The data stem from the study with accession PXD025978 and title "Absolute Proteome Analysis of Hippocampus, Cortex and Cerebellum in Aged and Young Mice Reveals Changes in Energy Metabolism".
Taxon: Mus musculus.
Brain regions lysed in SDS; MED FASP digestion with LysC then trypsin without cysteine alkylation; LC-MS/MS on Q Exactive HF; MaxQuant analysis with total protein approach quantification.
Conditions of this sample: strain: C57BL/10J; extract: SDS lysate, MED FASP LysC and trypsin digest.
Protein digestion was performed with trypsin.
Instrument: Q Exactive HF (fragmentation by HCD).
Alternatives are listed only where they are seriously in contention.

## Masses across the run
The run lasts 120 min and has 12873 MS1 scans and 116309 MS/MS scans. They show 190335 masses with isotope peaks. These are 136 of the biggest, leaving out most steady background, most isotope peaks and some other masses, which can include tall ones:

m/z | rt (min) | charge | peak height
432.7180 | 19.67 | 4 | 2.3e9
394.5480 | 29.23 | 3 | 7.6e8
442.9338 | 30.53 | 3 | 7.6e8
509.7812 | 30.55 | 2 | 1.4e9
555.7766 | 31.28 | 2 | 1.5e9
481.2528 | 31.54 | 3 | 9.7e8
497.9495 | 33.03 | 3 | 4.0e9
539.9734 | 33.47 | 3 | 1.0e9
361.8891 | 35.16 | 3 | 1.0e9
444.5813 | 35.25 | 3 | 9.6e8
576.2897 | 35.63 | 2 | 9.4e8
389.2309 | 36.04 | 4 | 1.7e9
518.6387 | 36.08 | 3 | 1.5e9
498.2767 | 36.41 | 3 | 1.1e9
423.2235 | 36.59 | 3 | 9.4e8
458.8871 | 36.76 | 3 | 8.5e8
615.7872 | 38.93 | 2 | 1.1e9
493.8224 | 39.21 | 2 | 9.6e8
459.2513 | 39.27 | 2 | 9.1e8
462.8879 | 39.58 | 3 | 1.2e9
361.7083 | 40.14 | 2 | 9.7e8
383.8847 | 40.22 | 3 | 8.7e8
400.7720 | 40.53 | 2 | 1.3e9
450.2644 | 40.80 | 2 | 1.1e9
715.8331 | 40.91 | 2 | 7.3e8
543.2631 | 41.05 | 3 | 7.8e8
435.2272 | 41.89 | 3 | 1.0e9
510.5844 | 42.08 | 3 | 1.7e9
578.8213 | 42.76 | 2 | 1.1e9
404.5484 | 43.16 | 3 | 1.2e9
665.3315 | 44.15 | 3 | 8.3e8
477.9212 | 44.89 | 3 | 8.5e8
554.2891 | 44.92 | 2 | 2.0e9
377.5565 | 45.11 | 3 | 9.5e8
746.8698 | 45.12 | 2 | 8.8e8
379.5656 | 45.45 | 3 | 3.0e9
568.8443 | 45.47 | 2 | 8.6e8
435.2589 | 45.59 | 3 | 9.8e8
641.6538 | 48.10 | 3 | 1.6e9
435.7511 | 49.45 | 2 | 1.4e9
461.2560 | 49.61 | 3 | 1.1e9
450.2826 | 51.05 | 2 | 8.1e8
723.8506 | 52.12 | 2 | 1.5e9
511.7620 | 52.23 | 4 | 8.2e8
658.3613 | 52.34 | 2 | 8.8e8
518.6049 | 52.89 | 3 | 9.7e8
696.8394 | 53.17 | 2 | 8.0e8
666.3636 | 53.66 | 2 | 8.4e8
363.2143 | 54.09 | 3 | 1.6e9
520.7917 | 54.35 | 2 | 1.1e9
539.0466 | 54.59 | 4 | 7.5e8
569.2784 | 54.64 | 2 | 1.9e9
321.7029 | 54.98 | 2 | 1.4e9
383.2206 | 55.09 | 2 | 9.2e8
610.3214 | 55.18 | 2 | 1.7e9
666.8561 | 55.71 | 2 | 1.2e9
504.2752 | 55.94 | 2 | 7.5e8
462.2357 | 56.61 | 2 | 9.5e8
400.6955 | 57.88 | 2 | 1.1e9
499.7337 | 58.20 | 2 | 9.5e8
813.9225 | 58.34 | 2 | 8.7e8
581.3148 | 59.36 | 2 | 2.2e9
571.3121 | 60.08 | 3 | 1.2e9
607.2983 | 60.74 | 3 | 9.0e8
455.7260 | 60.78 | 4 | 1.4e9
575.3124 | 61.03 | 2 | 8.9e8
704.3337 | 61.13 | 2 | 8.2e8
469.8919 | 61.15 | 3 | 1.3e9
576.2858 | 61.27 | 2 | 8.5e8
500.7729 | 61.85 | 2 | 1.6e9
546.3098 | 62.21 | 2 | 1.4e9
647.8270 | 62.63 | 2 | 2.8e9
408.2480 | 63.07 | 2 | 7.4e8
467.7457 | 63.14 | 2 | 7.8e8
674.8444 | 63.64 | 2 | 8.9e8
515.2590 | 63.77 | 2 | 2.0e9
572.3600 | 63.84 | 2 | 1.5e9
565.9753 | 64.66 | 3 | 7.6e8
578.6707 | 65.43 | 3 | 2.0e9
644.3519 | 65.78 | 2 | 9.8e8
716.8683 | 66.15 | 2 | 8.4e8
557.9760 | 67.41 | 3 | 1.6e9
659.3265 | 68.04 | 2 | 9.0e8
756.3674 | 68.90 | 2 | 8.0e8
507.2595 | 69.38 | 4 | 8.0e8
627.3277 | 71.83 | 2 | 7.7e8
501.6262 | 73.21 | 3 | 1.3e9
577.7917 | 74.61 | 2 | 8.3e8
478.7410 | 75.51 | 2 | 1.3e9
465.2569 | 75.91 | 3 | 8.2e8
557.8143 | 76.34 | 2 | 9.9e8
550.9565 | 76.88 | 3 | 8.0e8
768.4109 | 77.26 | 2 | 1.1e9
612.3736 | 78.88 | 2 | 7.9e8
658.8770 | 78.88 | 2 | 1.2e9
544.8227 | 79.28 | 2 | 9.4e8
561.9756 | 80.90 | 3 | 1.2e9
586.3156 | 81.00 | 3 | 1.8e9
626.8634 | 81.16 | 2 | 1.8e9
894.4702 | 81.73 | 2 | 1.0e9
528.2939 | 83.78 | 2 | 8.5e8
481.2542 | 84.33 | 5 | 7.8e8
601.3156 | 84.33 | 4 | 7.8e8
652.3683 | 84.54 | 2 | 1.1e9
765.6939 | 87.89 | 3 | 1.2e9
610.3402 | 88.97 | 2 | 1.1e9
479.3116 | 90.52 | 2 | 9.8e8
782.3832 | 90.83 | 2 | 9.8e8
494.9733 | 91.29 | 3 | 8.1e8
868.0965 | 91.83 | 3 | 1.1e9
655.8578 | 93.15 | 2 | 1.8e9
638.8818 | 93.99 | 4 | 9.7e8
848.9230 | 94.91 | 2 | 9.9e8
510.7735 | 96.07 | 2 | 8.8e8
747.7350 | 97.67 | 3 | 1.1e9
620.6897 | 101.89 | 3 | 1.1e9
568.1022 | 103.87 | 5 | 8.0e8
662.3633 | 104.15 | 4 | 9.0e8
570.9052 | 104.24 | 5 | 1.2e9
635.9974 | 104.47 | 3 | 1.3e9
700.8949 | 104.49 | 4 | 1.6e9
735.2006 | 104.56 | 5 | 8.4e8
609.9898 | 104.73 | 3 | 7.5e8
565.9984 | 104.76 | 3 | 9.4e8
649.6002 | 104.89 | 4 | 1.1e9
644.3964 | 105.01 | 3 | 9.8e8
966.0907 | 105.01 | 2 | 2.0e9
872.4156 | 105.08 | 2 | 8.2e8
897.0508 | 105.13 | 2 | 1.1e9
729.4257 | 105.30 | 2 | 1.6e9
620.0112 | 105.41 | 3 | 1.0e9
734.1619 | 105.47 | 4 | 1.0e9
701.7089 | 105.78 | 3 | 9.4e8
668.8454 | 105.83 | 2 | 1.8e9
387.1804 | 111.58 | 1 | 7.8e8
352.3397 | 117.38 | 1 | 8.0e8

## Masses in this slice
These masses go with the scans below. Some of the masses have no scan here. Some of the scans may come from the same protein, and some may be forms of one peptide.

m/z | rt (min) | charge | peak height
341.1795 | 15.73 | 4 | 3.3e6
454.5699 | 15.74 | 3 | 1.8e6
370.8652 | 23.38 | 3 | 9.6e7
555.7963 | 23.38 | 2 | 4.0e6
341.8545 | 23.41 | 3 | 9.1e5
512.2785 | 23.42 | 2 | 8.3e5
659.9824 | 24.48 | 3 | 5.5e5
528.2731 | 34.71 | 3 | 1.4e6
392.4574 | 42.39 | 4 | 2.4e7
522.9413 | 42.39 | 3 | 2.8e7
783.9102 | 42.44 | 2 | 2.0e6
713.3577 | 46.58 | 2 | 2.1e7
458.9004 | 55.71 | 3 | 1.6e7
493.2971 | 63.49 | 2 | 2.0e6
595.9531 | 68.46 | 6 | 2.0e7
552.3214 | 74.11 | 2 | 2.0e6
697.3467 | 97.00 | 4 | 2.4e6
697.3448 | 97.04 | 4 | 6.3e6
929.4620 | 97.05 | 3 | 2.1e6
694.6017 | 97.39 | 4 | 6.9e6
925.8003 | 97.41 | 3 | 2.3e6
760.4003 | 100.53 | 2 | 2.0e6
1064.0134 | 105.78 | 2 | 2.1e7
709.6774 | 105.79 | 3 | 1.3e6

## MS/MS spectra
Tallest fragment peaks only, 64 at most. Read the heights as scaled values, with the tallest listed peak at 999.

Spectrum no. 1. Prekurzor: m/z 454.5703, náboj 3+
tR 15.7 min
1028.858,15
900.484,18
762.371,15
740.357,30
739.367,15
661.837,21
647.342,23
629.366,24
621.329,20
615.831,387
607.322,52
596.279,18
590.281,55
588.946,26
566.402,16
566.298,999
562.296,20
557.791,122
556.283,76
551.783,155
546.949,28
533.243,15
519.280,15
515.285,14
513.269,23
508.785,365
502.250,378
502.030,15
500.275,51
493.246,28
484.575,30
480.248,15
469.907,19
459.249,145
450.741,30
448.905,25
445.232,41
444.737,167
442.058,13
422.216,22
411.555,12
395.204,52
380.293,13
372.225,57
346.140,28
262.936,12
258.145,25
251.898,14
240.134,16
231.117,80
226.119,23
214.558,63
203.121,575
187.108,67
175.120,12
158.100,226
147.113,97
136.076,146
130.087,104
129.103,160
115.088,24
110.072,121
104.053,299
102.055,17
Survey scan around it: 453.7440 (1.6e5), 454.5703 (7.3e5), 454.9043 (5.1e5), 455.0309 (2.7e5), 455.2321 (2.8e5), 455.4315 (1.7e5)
Likeliest peptide: MVDVGGQRSERK, secure, 99%
Fragment matches:
102.055,immonium E
104.053,immonium M
129.103,y1-H2O
130.087,y1-NH3
147.113,y1
203.121,a2
231.117,b2
346.140,b3
422.216,b8^2
450.741,y8-NH3^2
459.249,y8^2
500.275,y9-NH3^2
508.785,y9^2
557.791,y10-NH3^2
566.298,y10^2
607.322,y11-NH3^2
615.831,y11^2

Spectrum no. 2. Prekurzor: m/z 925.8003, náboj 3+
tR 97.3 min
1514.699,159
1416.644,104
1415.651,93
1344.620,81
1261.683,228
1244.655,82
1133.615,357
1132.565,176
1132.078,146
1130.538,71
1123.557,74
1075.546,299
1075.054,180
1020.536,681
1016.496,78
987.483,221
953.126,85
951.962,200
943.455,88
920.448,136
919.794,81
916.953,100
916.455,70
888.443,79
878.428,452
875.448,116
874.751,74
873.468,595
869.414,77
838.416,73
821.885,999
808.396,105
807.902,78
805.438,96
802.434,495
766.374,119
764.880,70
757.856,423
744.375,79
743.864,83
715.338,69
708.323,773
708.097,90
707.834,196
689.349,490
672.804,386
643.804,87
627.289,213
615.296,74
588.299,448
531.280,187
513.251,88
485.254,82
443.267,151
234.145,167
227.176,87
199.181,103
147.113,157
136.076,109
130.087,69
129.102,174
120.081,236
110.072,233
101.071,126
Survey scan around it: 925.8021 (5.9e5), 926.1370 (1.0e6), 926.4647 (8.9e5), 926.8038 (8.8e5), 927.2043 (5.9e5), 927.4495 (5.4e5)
Likeliest peptide: IDFHNPDRAYDAVQLFALTGPAESK, secure, 99%
Fragment matches:
101.071,immonium Q
110.072,immonium H
120.081,immonium F
129.102,y1-H2O
130.087,y1-NH3
136.076,immonium Y
147.113,y1
234.145,y2
485.254,a4
513.251,b4
531.280,y5
588.299,y6
615.296,b10^2
627.289,b5
672.804,b11^2
689.349,y7
708.323,b12^2
757.856,b13^2
802.434,y8
821.885,b14^2
873.468,y9
878.428,b15^2
919.794,precursor-H2O^3
943.455,b16-NH3^2
951.962,b16^2
987.483,b17^2
1020.536,y10
1075.054,y20^2
1075.546,y20^2 iso1
1123.557,y21-NH3^2
1132.078,y21^2
1133.615,y11
1244.655,y12-NH3
1261.683,y12
1415.651,b12
1416.644,b12 iso1
1514.699,b13

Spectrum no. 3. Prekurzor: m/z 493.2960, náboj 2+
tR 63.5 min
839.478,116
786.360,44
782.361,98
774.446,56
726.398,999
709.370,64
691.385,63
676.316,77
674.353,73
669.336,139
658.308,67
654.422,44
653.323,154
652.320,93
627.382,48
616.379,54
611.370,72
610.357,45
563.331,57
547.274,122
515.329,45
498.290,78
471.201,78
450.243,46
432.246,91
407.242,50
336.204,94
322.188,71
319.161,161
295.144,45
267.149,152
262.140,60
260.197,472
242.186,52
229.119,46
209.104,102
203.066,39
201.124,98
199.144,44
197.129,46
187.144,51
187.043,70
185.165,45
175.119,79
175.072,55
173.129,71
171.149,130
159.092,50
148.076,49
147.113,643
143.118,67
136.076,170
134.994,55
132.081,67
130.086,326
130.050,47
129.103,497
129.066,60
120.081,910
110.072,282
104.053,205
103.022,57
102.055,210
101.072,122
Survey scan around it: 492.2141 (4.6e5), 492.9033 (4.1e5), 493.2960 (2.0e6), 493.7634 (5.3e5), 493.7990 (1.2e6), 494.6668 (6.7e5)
Likeliest peptide: MPLRLDIK, uncertain, 50% or RMPLLDIK, outside chance, 10%
Another sequence also explains some of the peaks.
Fragment matches (best match):
104.053,immonium M
129.103,y1-H2O
130.086,y1-NH3
147.113,y1
242.186,y2-H2O
260.197,y2
498.290,b4
611.370,b5
627.382,y5-NH3
709.370,b6-NH3
726.398,b6
839.478,b7
Looks chimeric with: VVHAFDMEDLGDK [z=3] - b2 199.144, y2 262.140, y3 319.161, b3 336.204, b4 407.242, y4 432.246, y5 547.274, b6 669.336, y6 676.316

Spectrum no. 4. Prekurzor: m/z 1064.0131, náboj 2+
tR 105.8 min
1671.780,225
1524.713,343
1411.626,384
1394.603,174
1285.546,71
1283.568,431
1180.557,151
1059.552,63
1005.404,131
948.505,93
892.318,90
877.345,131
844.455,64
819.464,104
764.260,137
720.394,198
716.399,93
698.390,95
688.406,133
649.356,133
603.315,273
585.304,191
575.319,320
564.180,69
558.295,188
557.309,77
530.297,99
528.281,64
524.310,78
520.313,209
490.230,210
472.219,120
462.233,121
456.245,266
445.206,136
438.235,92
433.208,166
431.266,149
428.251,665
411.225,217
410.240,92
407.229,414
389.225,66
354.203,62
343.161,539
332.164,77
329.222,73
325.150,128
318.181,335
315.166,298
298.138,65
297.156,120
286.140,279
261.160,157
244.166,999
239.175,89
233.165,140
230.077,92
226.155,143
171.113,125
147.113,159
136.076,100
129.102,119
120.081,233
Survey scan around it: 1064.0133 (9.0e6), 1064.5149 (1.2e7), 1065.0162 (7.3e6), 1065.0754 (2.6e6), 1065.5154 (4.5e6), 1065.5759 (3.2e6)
Likeliest peptide: LGDGLFLQCCEEVAELYPK, secure, 99%
Fragment matches:
120.081,immonium F
129.102,y1-H2O
136.076,immonium Y
147.113,y1
171.113,b2
226.155,y2-H2O
230.077,int(GDG)
233.165,int(LF-CO)
244.166,y2
261.160,int(LF)
286.140,b3
315.166,a4
318.181,int(GLF)
325.150,b4-H2O
343.161,b4
407.229,y3
428.251,a5
431.266,int(GLFL)
433.208,int(DGLF)
438.235,b5-H2O
456.245,b5
520.313,y4
575.319,a6
585.304,b6-H2O
603.315,b6
649.356,y5
688.406,a7
698.390,b7-H2O
716.399,b7
720.394,y6
819.464,y7
844.455,b8
948.505,y8
1180.557,y10
1283.568,y11
1394.603,y12-NH3
1411.626,y12
1524.713,y13
1671.780,y14

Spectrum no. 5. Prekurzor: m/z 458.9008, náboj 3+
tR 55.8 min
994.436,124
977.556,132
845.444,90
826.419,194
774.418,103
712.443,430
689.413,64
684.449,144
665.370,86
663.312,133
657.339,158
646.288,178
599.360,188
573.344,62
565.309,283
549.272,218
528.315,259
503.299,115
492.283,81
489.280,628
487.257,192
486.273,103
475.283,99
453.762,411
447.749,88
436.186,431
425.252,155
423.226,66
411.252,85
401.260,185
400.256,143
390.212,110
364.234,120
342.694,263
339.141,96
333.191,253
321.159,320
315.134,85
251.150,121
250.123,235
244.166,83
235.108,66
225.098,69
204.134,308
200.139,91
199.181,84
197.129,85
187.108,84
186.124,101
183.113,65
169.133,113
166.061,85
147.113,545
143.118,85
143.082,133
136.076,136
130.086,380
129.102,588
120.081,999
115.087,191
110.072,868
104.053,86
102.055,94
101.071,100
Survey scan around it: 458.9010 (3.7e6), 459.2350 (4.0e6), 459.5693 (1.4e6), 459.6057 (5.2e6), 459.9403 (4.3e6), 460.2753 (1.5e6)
Likeliest peptide: IIHSGGFNLDACK, secure, 99%
Fragment matches:
110.072,immonium H
120.081,immonium F
129.102,y1-H2O
130.086,y1-NH3
147.113,y1
199.181,a2
225.098,int(HS)
250.123,y2
251.150,int(IH)
321.159,y3
339.141,int(HSGG)
364.234,b3
436.186,y4
549.272,y5
565.309,b6
646.288,y6-NH3
663.312,y6
826.419,b8
994.436,y10-NH3

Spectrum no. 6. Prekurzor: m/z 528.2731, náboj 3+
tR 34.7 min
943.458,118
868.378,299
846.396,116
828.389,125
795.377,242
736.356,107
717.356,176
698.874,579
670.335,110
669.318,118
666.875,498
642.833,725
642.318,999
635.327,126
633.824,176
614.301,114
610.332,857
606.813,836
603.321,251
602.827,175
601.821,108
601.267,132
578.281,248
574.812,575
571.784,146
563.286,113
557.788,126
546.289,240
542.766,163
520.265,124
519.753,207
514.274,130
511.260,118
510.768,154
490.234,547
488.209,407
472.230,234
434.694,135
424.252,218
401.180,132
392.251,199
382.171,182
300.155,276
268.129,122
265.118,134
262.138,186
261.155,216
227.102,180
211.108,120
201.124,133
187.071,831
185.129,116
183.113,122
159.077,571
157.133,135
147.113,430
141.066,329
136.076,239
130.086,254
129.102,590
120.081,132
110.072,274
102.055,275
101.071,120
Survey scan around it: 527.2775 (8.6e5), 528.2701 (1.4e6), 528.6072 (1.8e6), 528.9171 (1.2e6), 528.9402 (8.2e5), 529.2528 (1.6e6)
Likeliest peptide: GELASYDM(ox)QLRRK, secure, 99%
Fragment matches:
101.071,immonium Q
102.055,immonium E
129.102,y1-H2O
130.086,y1-NH3
136.076,immonium Y
147.113,y1
159.077,a2
187.071,b2
300.155,b3
392.251,y6-CH4SO^2
424.252,y6^2
574.812,y9-CH4SO^2
606.813,y9^2
633.824,y10-NH3^2
666.875,y11-CH4SO^2
698.874,y11^2

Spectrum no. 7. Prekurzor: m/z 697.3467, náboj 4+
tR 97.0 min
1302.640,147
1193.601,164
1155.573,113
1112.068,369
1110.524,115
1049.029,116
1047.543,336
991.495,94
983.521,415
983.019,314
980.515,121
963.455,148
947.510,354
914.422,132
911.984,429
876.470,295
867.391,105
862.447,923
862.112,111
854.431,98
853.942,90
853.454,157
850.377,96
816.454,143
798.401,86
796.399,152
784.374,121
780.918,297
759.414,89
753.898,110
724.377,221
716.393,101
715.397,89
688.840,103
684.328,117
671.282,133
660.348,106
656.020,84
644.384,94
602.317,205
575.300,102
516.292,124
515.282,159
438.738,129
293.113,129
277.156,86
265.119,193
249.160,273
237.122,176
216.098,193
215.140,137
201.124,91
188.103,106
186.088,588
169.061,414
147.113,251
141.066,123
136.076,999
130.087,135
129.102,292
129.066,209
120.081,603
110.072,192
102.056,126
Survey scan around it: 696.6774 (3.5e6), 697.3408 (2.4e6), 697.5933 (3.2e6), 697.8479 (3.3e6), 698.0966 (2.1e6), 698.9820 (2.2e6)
Likeliest peptide: GQNTYEEAAVYIQRQFEDLNRNK, secure, 99%
Fragment matches:
102.056,immonium E
120.081,immonium F
129.102,y1-H2O
130.087,y1-NH3
136.076,immonium Y
147.113,y1
169.061,b2-NH3
186.088,b2
188.103,int(NT-CO)
216.098,int(NT)
237.122,int(TY-CO)
265.119,int(TY)
293.113,int(YE)
575.300,y13^3
644.384,y5
660.348,y10^2
724.377,y11^2
759.414,y6
780.918,y12^2
853.454,y13-H2O^2
853.942,y13-NH3^2
862.447,y13^2
911.984,y14^2
947.510,y15^2
983.019,y16^2
983.521,y16^2 iso1
1047.543,y17^2
1112.068,y18^2
1193.601,y19^2
Looks chimeric with: LYGADGLVFGALTEDGHIDK [z=3] - b2 277.156, y6 684.328, y8 914.422, y11 1155.573, y12 1302.640

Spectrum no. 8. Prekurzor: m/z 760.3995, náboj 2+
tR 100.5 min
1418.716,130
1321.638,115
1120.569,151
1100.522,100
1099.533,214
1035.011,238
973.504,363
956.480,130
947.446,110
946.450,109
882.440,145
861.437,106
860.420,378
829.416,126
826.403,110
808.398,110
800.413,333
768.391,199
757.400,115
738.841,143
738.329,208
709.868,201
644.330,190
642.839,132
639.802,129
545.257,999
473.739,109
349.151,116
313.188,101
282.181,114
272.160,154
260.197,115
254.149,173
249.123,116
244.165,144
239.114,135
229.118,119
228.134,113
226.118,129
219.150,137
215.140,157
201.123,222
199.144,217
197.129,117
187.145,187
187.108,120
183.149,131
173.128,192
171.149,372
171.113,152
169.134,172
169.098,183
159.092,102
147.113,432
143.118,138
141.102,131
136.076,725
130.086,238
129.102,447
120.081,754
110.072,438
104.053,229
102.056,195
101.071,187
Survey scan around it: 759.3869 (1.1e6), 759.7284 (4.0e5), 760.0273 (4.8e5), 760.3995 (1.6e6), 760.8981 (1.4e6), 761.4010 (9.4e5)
Likeliest peptide: VVNSFLCLVPDDAK, secure, 99%
Fragment matches:
120.081,immonium F
129.102,y1-H2O
130.086,y1-NH3
147.113,y1
171.149,a2
199.144,b2
201.123,y2-NH3
313.188,b3
349.151,int(NSF)
545.257,y5
644.330,y6
860.420,y8
956.480,y9-NH3
973.504,y9
1120.569,y10
1321.638,y12

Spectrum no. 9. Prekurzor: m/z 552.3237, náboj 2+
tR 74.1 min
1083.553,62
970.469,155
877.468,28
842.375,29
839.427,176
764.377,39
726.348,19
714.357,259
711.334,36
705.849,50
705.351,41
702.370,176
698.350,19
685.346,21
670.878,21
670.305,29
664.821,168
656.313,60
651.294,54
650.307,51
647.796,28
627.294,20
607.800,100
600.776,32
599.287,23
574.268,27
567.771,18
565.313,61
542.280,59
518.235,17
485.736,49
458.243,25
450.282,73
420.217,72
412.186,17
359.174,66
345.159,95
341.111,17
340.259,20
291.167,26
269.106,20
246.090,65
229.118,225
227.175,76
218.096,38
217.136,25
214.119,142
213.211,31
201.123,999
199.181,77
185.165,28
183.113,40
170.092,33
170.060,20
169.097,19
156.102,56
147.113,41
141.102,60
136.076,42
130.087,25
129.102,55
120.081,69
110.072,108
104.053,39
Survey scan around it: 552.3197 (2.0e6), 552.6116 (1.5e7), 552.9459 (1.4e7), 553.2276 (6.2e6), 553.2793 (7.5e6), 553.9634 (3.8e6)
Likeliest peptide: LLLLGTSN(deam)SGK, uncertain, 50%
Fragment matches:
129.102,y1-H2O
130.087,y1-NH3
147.113,y1
199.181,a2
227.175,b2
291.167,y3
340.259,b3
651.294,y7
764.377,y8
877.468,y9

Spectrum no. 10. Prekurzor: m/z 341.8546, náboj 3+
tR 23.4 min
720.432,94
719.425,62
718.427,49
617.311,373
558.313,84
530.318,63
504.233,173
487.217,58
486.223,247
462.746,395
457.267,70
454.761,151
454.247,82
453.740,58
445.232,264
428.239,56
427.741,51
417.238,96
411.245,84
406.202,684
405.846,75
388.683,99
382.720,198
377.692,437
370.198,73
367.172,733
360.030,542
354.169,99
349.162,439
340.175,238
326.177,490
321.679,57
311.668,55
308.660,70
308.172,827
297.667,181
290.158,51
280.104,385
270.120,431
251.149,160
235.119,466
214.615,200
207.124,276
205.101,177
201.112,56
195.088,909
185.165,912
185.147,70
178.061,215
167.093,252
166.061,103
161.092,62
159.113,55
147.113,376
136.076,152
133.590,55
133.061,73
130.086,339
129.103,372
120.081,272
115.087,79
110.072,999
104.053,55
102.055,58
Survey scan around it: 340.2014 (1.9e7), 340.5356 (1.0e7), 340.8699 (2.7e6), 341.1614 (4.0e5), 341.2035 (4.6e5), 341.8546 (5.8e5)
Likeliest peptide: VIGHLHPHGG, secure, 99%
Fragment matches:
110.072,immonium H
133.061,y2
185.165,a2
270.120,y3
308.172,int(IGH)
349.162,y4-H2O
367.172,y4
377.692,y7^2
406.202,y8^2
445.232,int(GHLH)
462.746,y9^2
504.233,y5
617.311,y6

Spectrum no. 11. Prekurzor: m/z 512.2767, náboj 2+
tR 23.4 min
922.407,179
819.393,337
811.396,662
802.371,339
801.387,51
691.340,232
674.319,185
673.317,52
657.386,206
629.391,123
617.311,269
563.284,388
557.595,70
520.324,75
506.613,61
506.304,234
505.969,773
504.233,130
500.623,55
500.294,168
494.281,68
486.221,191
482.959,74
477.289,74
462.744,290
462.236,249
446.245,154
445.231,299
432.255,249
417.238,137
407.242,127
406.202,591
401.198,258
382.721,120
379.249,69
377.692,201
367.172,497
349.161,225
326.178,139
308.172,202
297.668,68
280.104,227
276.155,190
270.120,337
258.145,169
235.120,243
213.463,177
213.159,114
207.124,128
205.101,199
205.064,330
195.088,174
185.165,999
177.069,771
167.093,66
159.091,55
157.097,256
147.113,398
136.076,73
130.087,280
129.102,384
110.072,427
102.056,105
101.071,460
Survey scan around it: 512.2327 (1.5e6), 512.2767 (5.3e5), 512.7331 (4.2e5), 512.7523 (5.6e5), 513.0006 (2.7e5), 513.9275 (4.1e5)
The same neutral mass as scan 10, at another charge and at about the same time. Shared peaks include that scan's y3, y4, y5, y6, y7^2, y8^2 and y9^2.
Likeliest peptide: VIGHLHPHGG, secure, 99%
Fragment matches:
110.072,immonium H
185.165,a2
213.159,b2
270.120,y3
308.172,int(IGH)
349.161,y4-H2O
367.172,y4
377.692,y7^2
406.202,y8^2
407.242,b4
445.231,int(GHLH)
462.744,y9^2
504.233,y5
520.324,b5
617.311,y6
629.391,a6
657.386,b6
811.396,y8

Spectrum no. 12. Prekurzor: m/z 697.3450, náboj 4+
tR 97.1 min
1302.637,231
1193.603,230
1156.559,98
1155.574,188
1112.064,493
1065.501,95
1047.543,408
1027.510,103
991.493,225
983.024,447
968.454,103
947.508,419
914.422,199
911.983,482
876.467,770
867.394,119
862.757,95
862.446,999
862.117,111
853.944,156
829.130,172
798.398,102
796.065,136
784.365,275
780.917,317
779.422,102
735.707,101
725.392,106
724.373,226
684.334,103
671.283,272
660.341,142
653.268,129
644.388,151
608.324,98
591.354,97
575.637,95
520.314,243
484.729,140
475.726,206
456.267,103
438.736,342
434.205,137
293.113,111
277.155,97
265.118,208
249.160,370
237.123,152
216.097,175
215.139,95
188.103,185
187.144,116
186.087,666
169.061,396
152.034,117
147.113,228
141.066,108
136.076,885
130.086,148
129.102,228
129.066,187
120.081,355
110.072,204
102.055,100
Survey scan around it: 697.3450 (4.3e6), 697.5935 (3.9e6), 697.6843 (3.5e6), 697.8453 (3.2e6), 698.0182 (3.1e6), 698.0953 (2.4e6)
The same precursor as scan 7 and at about the same time. The peaks in common include scan 7's y12^2, y13^2, y14^2, y15^2, y16^2, y17^2, y18^2 and y19^2.
Likeliest peptide: GQNTYEEAAVYIQRQFEDLNRNK, secure, 99%
Fragment matches:
102.055,immonium E
120.081,immonium F
129.102,y1-H2O
130.086,y1-NH3
136.076,immonium Y
147.113,y1
169.061,b2-NH3
186.087,b2
188.103,int(NT-CO)
216.097,int(NT)
237.123,int(TY-CO)
265.118,int(TY)
293.113,int(YE)
608.324,y14^3
644.388,y5
660.341,y10^2
724.373,y11^2
780.917,y12^2
796.065,y19^3
853.944,y13-NH3^2
862.446,y13^2
911.983,y14^2
947.508,y15^2
983.024,y16^2
1047.543,y17^2
1112.064,y18^2
1193.603,y19^2
1302.637,y10-NH3
Looks chimeric with: LYGADGLVFGALTEDGHIDK [z=3] - b2 277.155, y6 684.334, y8 914.422, y9 1027.510, y11 1155.574

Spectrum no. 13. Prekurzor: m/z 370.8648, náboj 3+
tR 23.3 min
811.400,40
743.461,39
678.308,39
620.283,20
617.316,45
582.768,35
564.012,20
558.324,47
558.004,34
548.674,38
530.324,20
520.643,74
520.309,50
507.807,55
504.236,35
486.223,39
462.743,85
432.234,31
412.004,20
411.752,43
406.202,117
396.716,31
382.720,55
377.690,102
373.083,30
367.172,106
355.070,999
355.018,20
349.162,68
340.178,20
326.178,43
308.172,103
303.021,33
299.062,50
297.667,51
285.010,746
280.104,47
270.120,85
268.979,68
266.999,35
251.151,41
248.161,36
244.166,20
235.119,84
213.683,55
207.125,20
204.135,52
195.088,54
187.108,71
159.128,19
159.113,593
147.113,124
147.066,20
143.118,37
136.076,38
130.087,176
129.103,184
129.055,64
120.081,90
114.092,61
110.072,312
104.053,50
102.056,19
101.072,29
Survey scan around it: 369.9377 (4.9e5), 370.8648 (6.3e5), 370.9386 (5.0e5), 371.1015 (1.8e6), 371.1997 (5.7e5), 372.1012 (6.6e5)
Against scan 10, the neutral mass is about 87.03 Da heavier. The two peak together, so the shorter may have broken off the longer in the ion source. The peaks in common include that scan's y3, y4, y5, y6, y7^2, y8^2 and y9^2.
Likeliest peptide: SVIGHLHPHGG, secure, 99%
Fragment matches:
110.072,immonium H
159.113,a2
187.108,b2
270.120,y3
308.172,int(IGH)
349.162,y4-H2O
367.172,y4
377.690,y7^2
406.202,y8^2
462.743,y9^2
504.236,y5
617.316,y6
811.400,y8

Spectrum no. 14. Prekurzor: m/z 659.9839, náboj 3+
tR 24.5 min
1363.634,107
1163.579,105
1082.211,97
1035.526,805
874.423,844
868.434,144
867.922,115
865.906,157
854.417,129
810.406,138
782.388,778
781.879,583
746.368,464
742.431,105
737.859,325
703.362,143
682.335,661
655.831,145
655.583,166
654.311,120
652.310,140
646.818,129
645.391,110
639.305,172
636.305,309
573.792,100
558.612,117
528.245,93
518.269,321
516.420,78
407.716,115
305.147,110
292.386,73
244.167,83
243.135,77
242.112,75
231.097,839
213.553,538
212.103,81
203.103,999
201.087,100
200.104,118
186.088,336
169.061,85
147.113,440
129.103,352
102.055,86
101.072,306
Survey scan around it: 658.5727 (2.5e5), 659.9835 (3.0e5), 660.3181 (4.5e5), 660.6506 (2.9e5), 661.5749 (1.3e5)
Likeliest peptide: TEGQAQAEQPSCSRSATVK, probable, 90%
Fragment matches:
101.072,immonium Q
102.055,immonium E
129.103,y1-H2O
147.113,y1
186.088,int(GQ)
200.104,int(QA)
201.087,int(AE)
203.103,a2
231.097,b2
518.269,y10^2
646.818,y12^2
654.311,precursor-NH3^3
682.335,y13^2
737.859,y14-NH3^2
746.368,y14^2
781.879,y15^2
865.906,y17-NH3^2
874.423,y17^2
1035.526,y10
1163.579,y11

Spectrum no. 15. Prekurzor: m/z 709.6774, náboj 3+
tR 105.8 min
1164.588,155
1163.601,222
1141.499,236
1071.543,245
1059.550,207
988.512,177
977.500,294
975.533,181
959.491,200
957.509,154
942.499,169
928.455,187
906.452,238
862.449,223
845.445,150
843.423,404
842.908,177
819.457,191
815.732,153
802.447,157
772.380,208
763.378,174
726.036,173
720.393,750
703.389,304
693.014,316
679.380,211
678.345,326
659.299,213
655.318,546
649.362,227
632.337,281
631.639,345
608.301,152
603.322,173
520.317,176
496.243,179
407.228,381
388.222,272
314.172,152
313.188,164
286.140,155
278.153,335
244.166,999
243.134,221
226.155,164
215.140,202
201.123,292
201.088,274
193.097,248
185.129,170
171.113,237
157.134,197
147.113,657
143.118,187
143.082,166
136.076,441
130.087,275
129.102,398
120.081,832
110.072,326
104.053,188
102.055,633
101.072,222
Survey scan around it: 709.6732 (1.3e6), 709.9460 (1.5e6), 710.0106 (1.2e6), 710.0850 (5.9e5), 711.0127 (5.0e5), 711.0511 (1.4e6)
Same neutral mass as scan 4, in a different charge state and at about the same time. The peaks in common include that scan's b3, y1, y2, y3, y4, y5, y6 and y7.
Likeliest peptide: LGDGLFLQCCEEVAELYPK, secure, 99%
Fragment matches:
101.072,immonium Q
102.055,immonium E
120.081,immonium F
129.102,y1-H2O
130.087,y1-NH3
136.076,immonium Y
143.118,a2
147.113,y1
171.113,b2
226.155,y2-H2O
244.166,y2
286.140,b3
314.172,int(AEL)
407.228,y3
520.317,y4
632.337,y5-NH3
649.362,y5
720.393,y6
819.457,y7

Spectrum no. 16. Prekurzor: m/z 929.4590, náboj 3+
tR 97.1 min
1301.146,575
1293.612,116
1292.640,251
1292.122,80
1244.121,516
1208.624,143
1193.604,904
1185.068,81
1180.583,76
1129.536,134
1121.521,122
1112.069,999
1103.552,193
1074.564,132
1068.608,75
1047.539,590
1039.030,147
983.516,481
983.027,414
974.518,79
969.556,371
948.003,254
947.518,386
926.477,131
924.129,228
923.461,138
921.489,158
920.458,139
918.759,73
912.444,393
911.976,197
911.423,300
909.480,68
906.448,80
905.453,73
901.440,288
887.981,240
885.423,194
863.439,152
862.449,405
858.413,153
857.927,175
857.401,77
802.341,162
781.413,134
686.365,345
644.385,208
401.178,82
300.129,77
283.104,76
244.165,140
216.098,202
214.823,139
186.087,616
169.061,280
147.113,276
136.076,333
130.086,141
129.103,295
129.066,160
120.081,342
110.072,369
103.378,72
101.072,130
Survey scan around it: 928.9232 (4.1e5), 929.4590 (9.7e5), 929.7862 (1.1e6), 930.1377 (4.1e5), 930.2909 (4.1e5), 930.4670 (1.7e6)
The same neutral mass as scan 7, in a different charge state and at about the same time. The peaks in common include scan 7's y5, y13^2, y14^2, y15^2, y16^2, y17^2, y18^2 and y19^2.
Likeliest peptide: GQNTYEEAAVYIQRQFEDLNRNK, secure, 99%
Fragment matches:
101.072,immonium Q
120.081,immonium F
129.103,y1-H2O
130.086,y1-NH3
136.076,immonium Y
147.113,y1
169.061,b2-NH3
186.087,b2
216.098,int(NT)
283.104,b3-NH3
300.129,b3
401.178,b4
644.385,y5
862.449,y13^2
911.976,y14^2
923.461,precursor-H2O^3
947.518,y15^2
974.518,y16-NH3^2
983.027,y16^2
1039.030,y17-NH3^2
1047.539,y17^2
1103.552,y18-NH3^2
1112.069,y18^2
1185.068,y19-NH3^2
1193.604,y19^2
1244.121,y20^2
1292.122,y21-H2O^2
1292.640,y21-NH3^2
1301.146,y21^2

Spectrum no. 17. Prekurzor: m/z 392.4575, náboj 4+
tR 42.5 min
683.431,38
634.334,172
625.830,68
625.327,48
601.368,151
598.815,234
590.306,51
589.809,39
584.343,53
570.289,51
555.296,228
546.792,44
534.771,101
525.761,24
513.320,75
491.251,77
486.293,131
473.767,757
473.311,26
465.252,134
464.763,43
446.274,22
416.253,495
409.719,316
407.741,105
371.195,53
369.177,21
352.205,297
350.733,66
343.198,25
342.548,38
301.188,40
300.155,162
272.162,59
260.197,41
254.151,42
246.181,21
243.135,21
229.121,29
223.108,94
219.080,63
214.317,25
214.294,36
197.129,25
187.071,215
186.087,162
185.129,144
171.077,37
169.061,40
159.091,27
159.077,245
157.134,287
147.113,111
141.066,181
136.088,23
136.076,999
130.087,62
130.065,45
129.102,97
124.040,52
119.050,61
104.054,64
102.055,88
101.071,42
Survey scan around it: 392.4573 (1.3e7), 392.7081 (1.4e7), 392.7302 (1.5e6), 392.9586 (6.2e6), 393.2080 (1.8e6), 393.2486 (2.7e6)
Against scan 6, this peptide measures about 16.00 Da lighter. Shared peaks include that scan's b2, b3 and y1. Shifted by that mass, divided by the ion's charge: scan 6's y6^2 to 416.253, y9^2 to 598.815.
Likeliest peptide: GELASYDMQLRRK, secure, 99%
Fragment matches:
101.071,immonium Q
102.055,immonium E
104.054,immonium M
129.102,y1-H2O
130.087,y1-NH3
136.076,immonium Y
147.113,y1
157.134,int(LA-CO)
159.077,a2
169.061,b2-H2O
185.129,int(LA)
187.071,b2
243.135,int(EL)
272.162,a3
300.155,b3
343.198,a4
350.733,y5^2
371.195,b4
407.741,y6-NH3^2
416.253,y6^2
464.763,y7-H2O^2
465.252,y7-NH3^2
473.767,y7^2
555.296,y8^2
589.809,y9-H2O^2
590.306,y9-NH3^2
598.815,y9^2
625.327,y10-H2O^2
625.830,y10-H2O^2 iso1
634.334,y10^2
683.431,y5-NH3

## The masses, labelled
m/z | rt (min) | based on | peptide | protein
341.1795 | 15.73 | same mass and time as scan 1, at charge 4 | MVDVGGQRSERK | Gnaz (or a close relative)
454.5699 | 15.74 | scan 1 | MVDVGGQRSERK | Gnaz (or a close relative)
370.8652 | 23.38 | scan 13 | SVIGHLHPHGG | Idh3b
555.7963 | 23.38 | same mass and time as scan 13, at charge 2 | SVIGHLHPHGG | Idh3b
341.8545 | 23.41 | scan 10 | VIGHLHPHGG | Idh3b
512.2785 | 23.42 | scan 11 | VIGHLHPHGG | Idh3b
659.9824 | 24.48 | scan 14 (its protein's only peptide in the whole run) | TEGQAQAEQPSCSRSATVK | Rbmx2 (rests on one peptide)
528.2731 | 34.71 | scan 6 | GELASYDM(ox)QLRRK | Idh3b
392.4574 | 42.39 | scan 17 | GELASYDMQLRRK | Idh3b
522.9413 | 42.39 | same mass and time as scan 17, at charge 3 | GELASYDMQLRRK | Idh3b
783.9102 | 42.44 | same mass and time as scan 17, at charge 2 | GELASYDMQLRRK | Idh3b
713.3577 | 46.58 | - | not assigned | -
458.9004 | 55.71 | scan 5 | IIHSGGFNLDACK | Gnaz
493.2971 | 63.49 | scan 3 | MPLRLDIK (uncertain) | -
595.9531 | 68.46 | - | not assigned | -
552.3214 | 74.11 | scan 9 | LLLLGTSN(deam)SGK (uncertain) | Gnaz, if the peptide is right
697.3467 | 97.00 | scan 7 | GQNTYEEAAVYIQRQFEDLNRNK | Gnaz
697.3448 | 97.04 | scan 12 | GQNTYEEAAVYIQRQFEDLNRNK | Gnaz
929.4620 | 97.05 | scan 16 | GQNTYEEAAVYIQRQFEDLNRNK | Gnaz
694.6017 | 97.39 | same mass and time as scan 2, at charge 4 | IDFHNPDRAYDAVQLFALTGPAESK | Gnaz
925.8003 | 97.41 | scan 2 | IDFHNPDRAYDAVQLFALTGPAESK | Gnaz
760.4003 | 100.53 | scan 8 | VVNSFLCLVPDDAK | Fhip2a
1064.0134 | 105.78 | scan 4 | LGDGLFLQCCEEVAELYPK | Idh3b
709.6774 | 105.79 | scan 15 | LGDGLFLQCCEEVAELYPK | Idh3b

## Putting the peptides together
- Scans 1, 2, 5, 7, 12 and 16: 4 peptides of Guanine nucleotide-binding protein G(z) subunit alpha (Gnaz, O70443). These scans cover residues 55-67, 93-117, 199-210 and 293-315 of its 355 residues. 1 of the peptides could also come from a close relative. Scan 9 may belong here too.
- Scans 4, 6, 10, 11, 13, 15 and 17: 4 peptides of Isocitrate dehydrogenase [NAD] subunit, mitochondrial (Idh3b, Q91VA7). These scans cover residues 122-134, 223-241 and 374-384 of its 384 residues.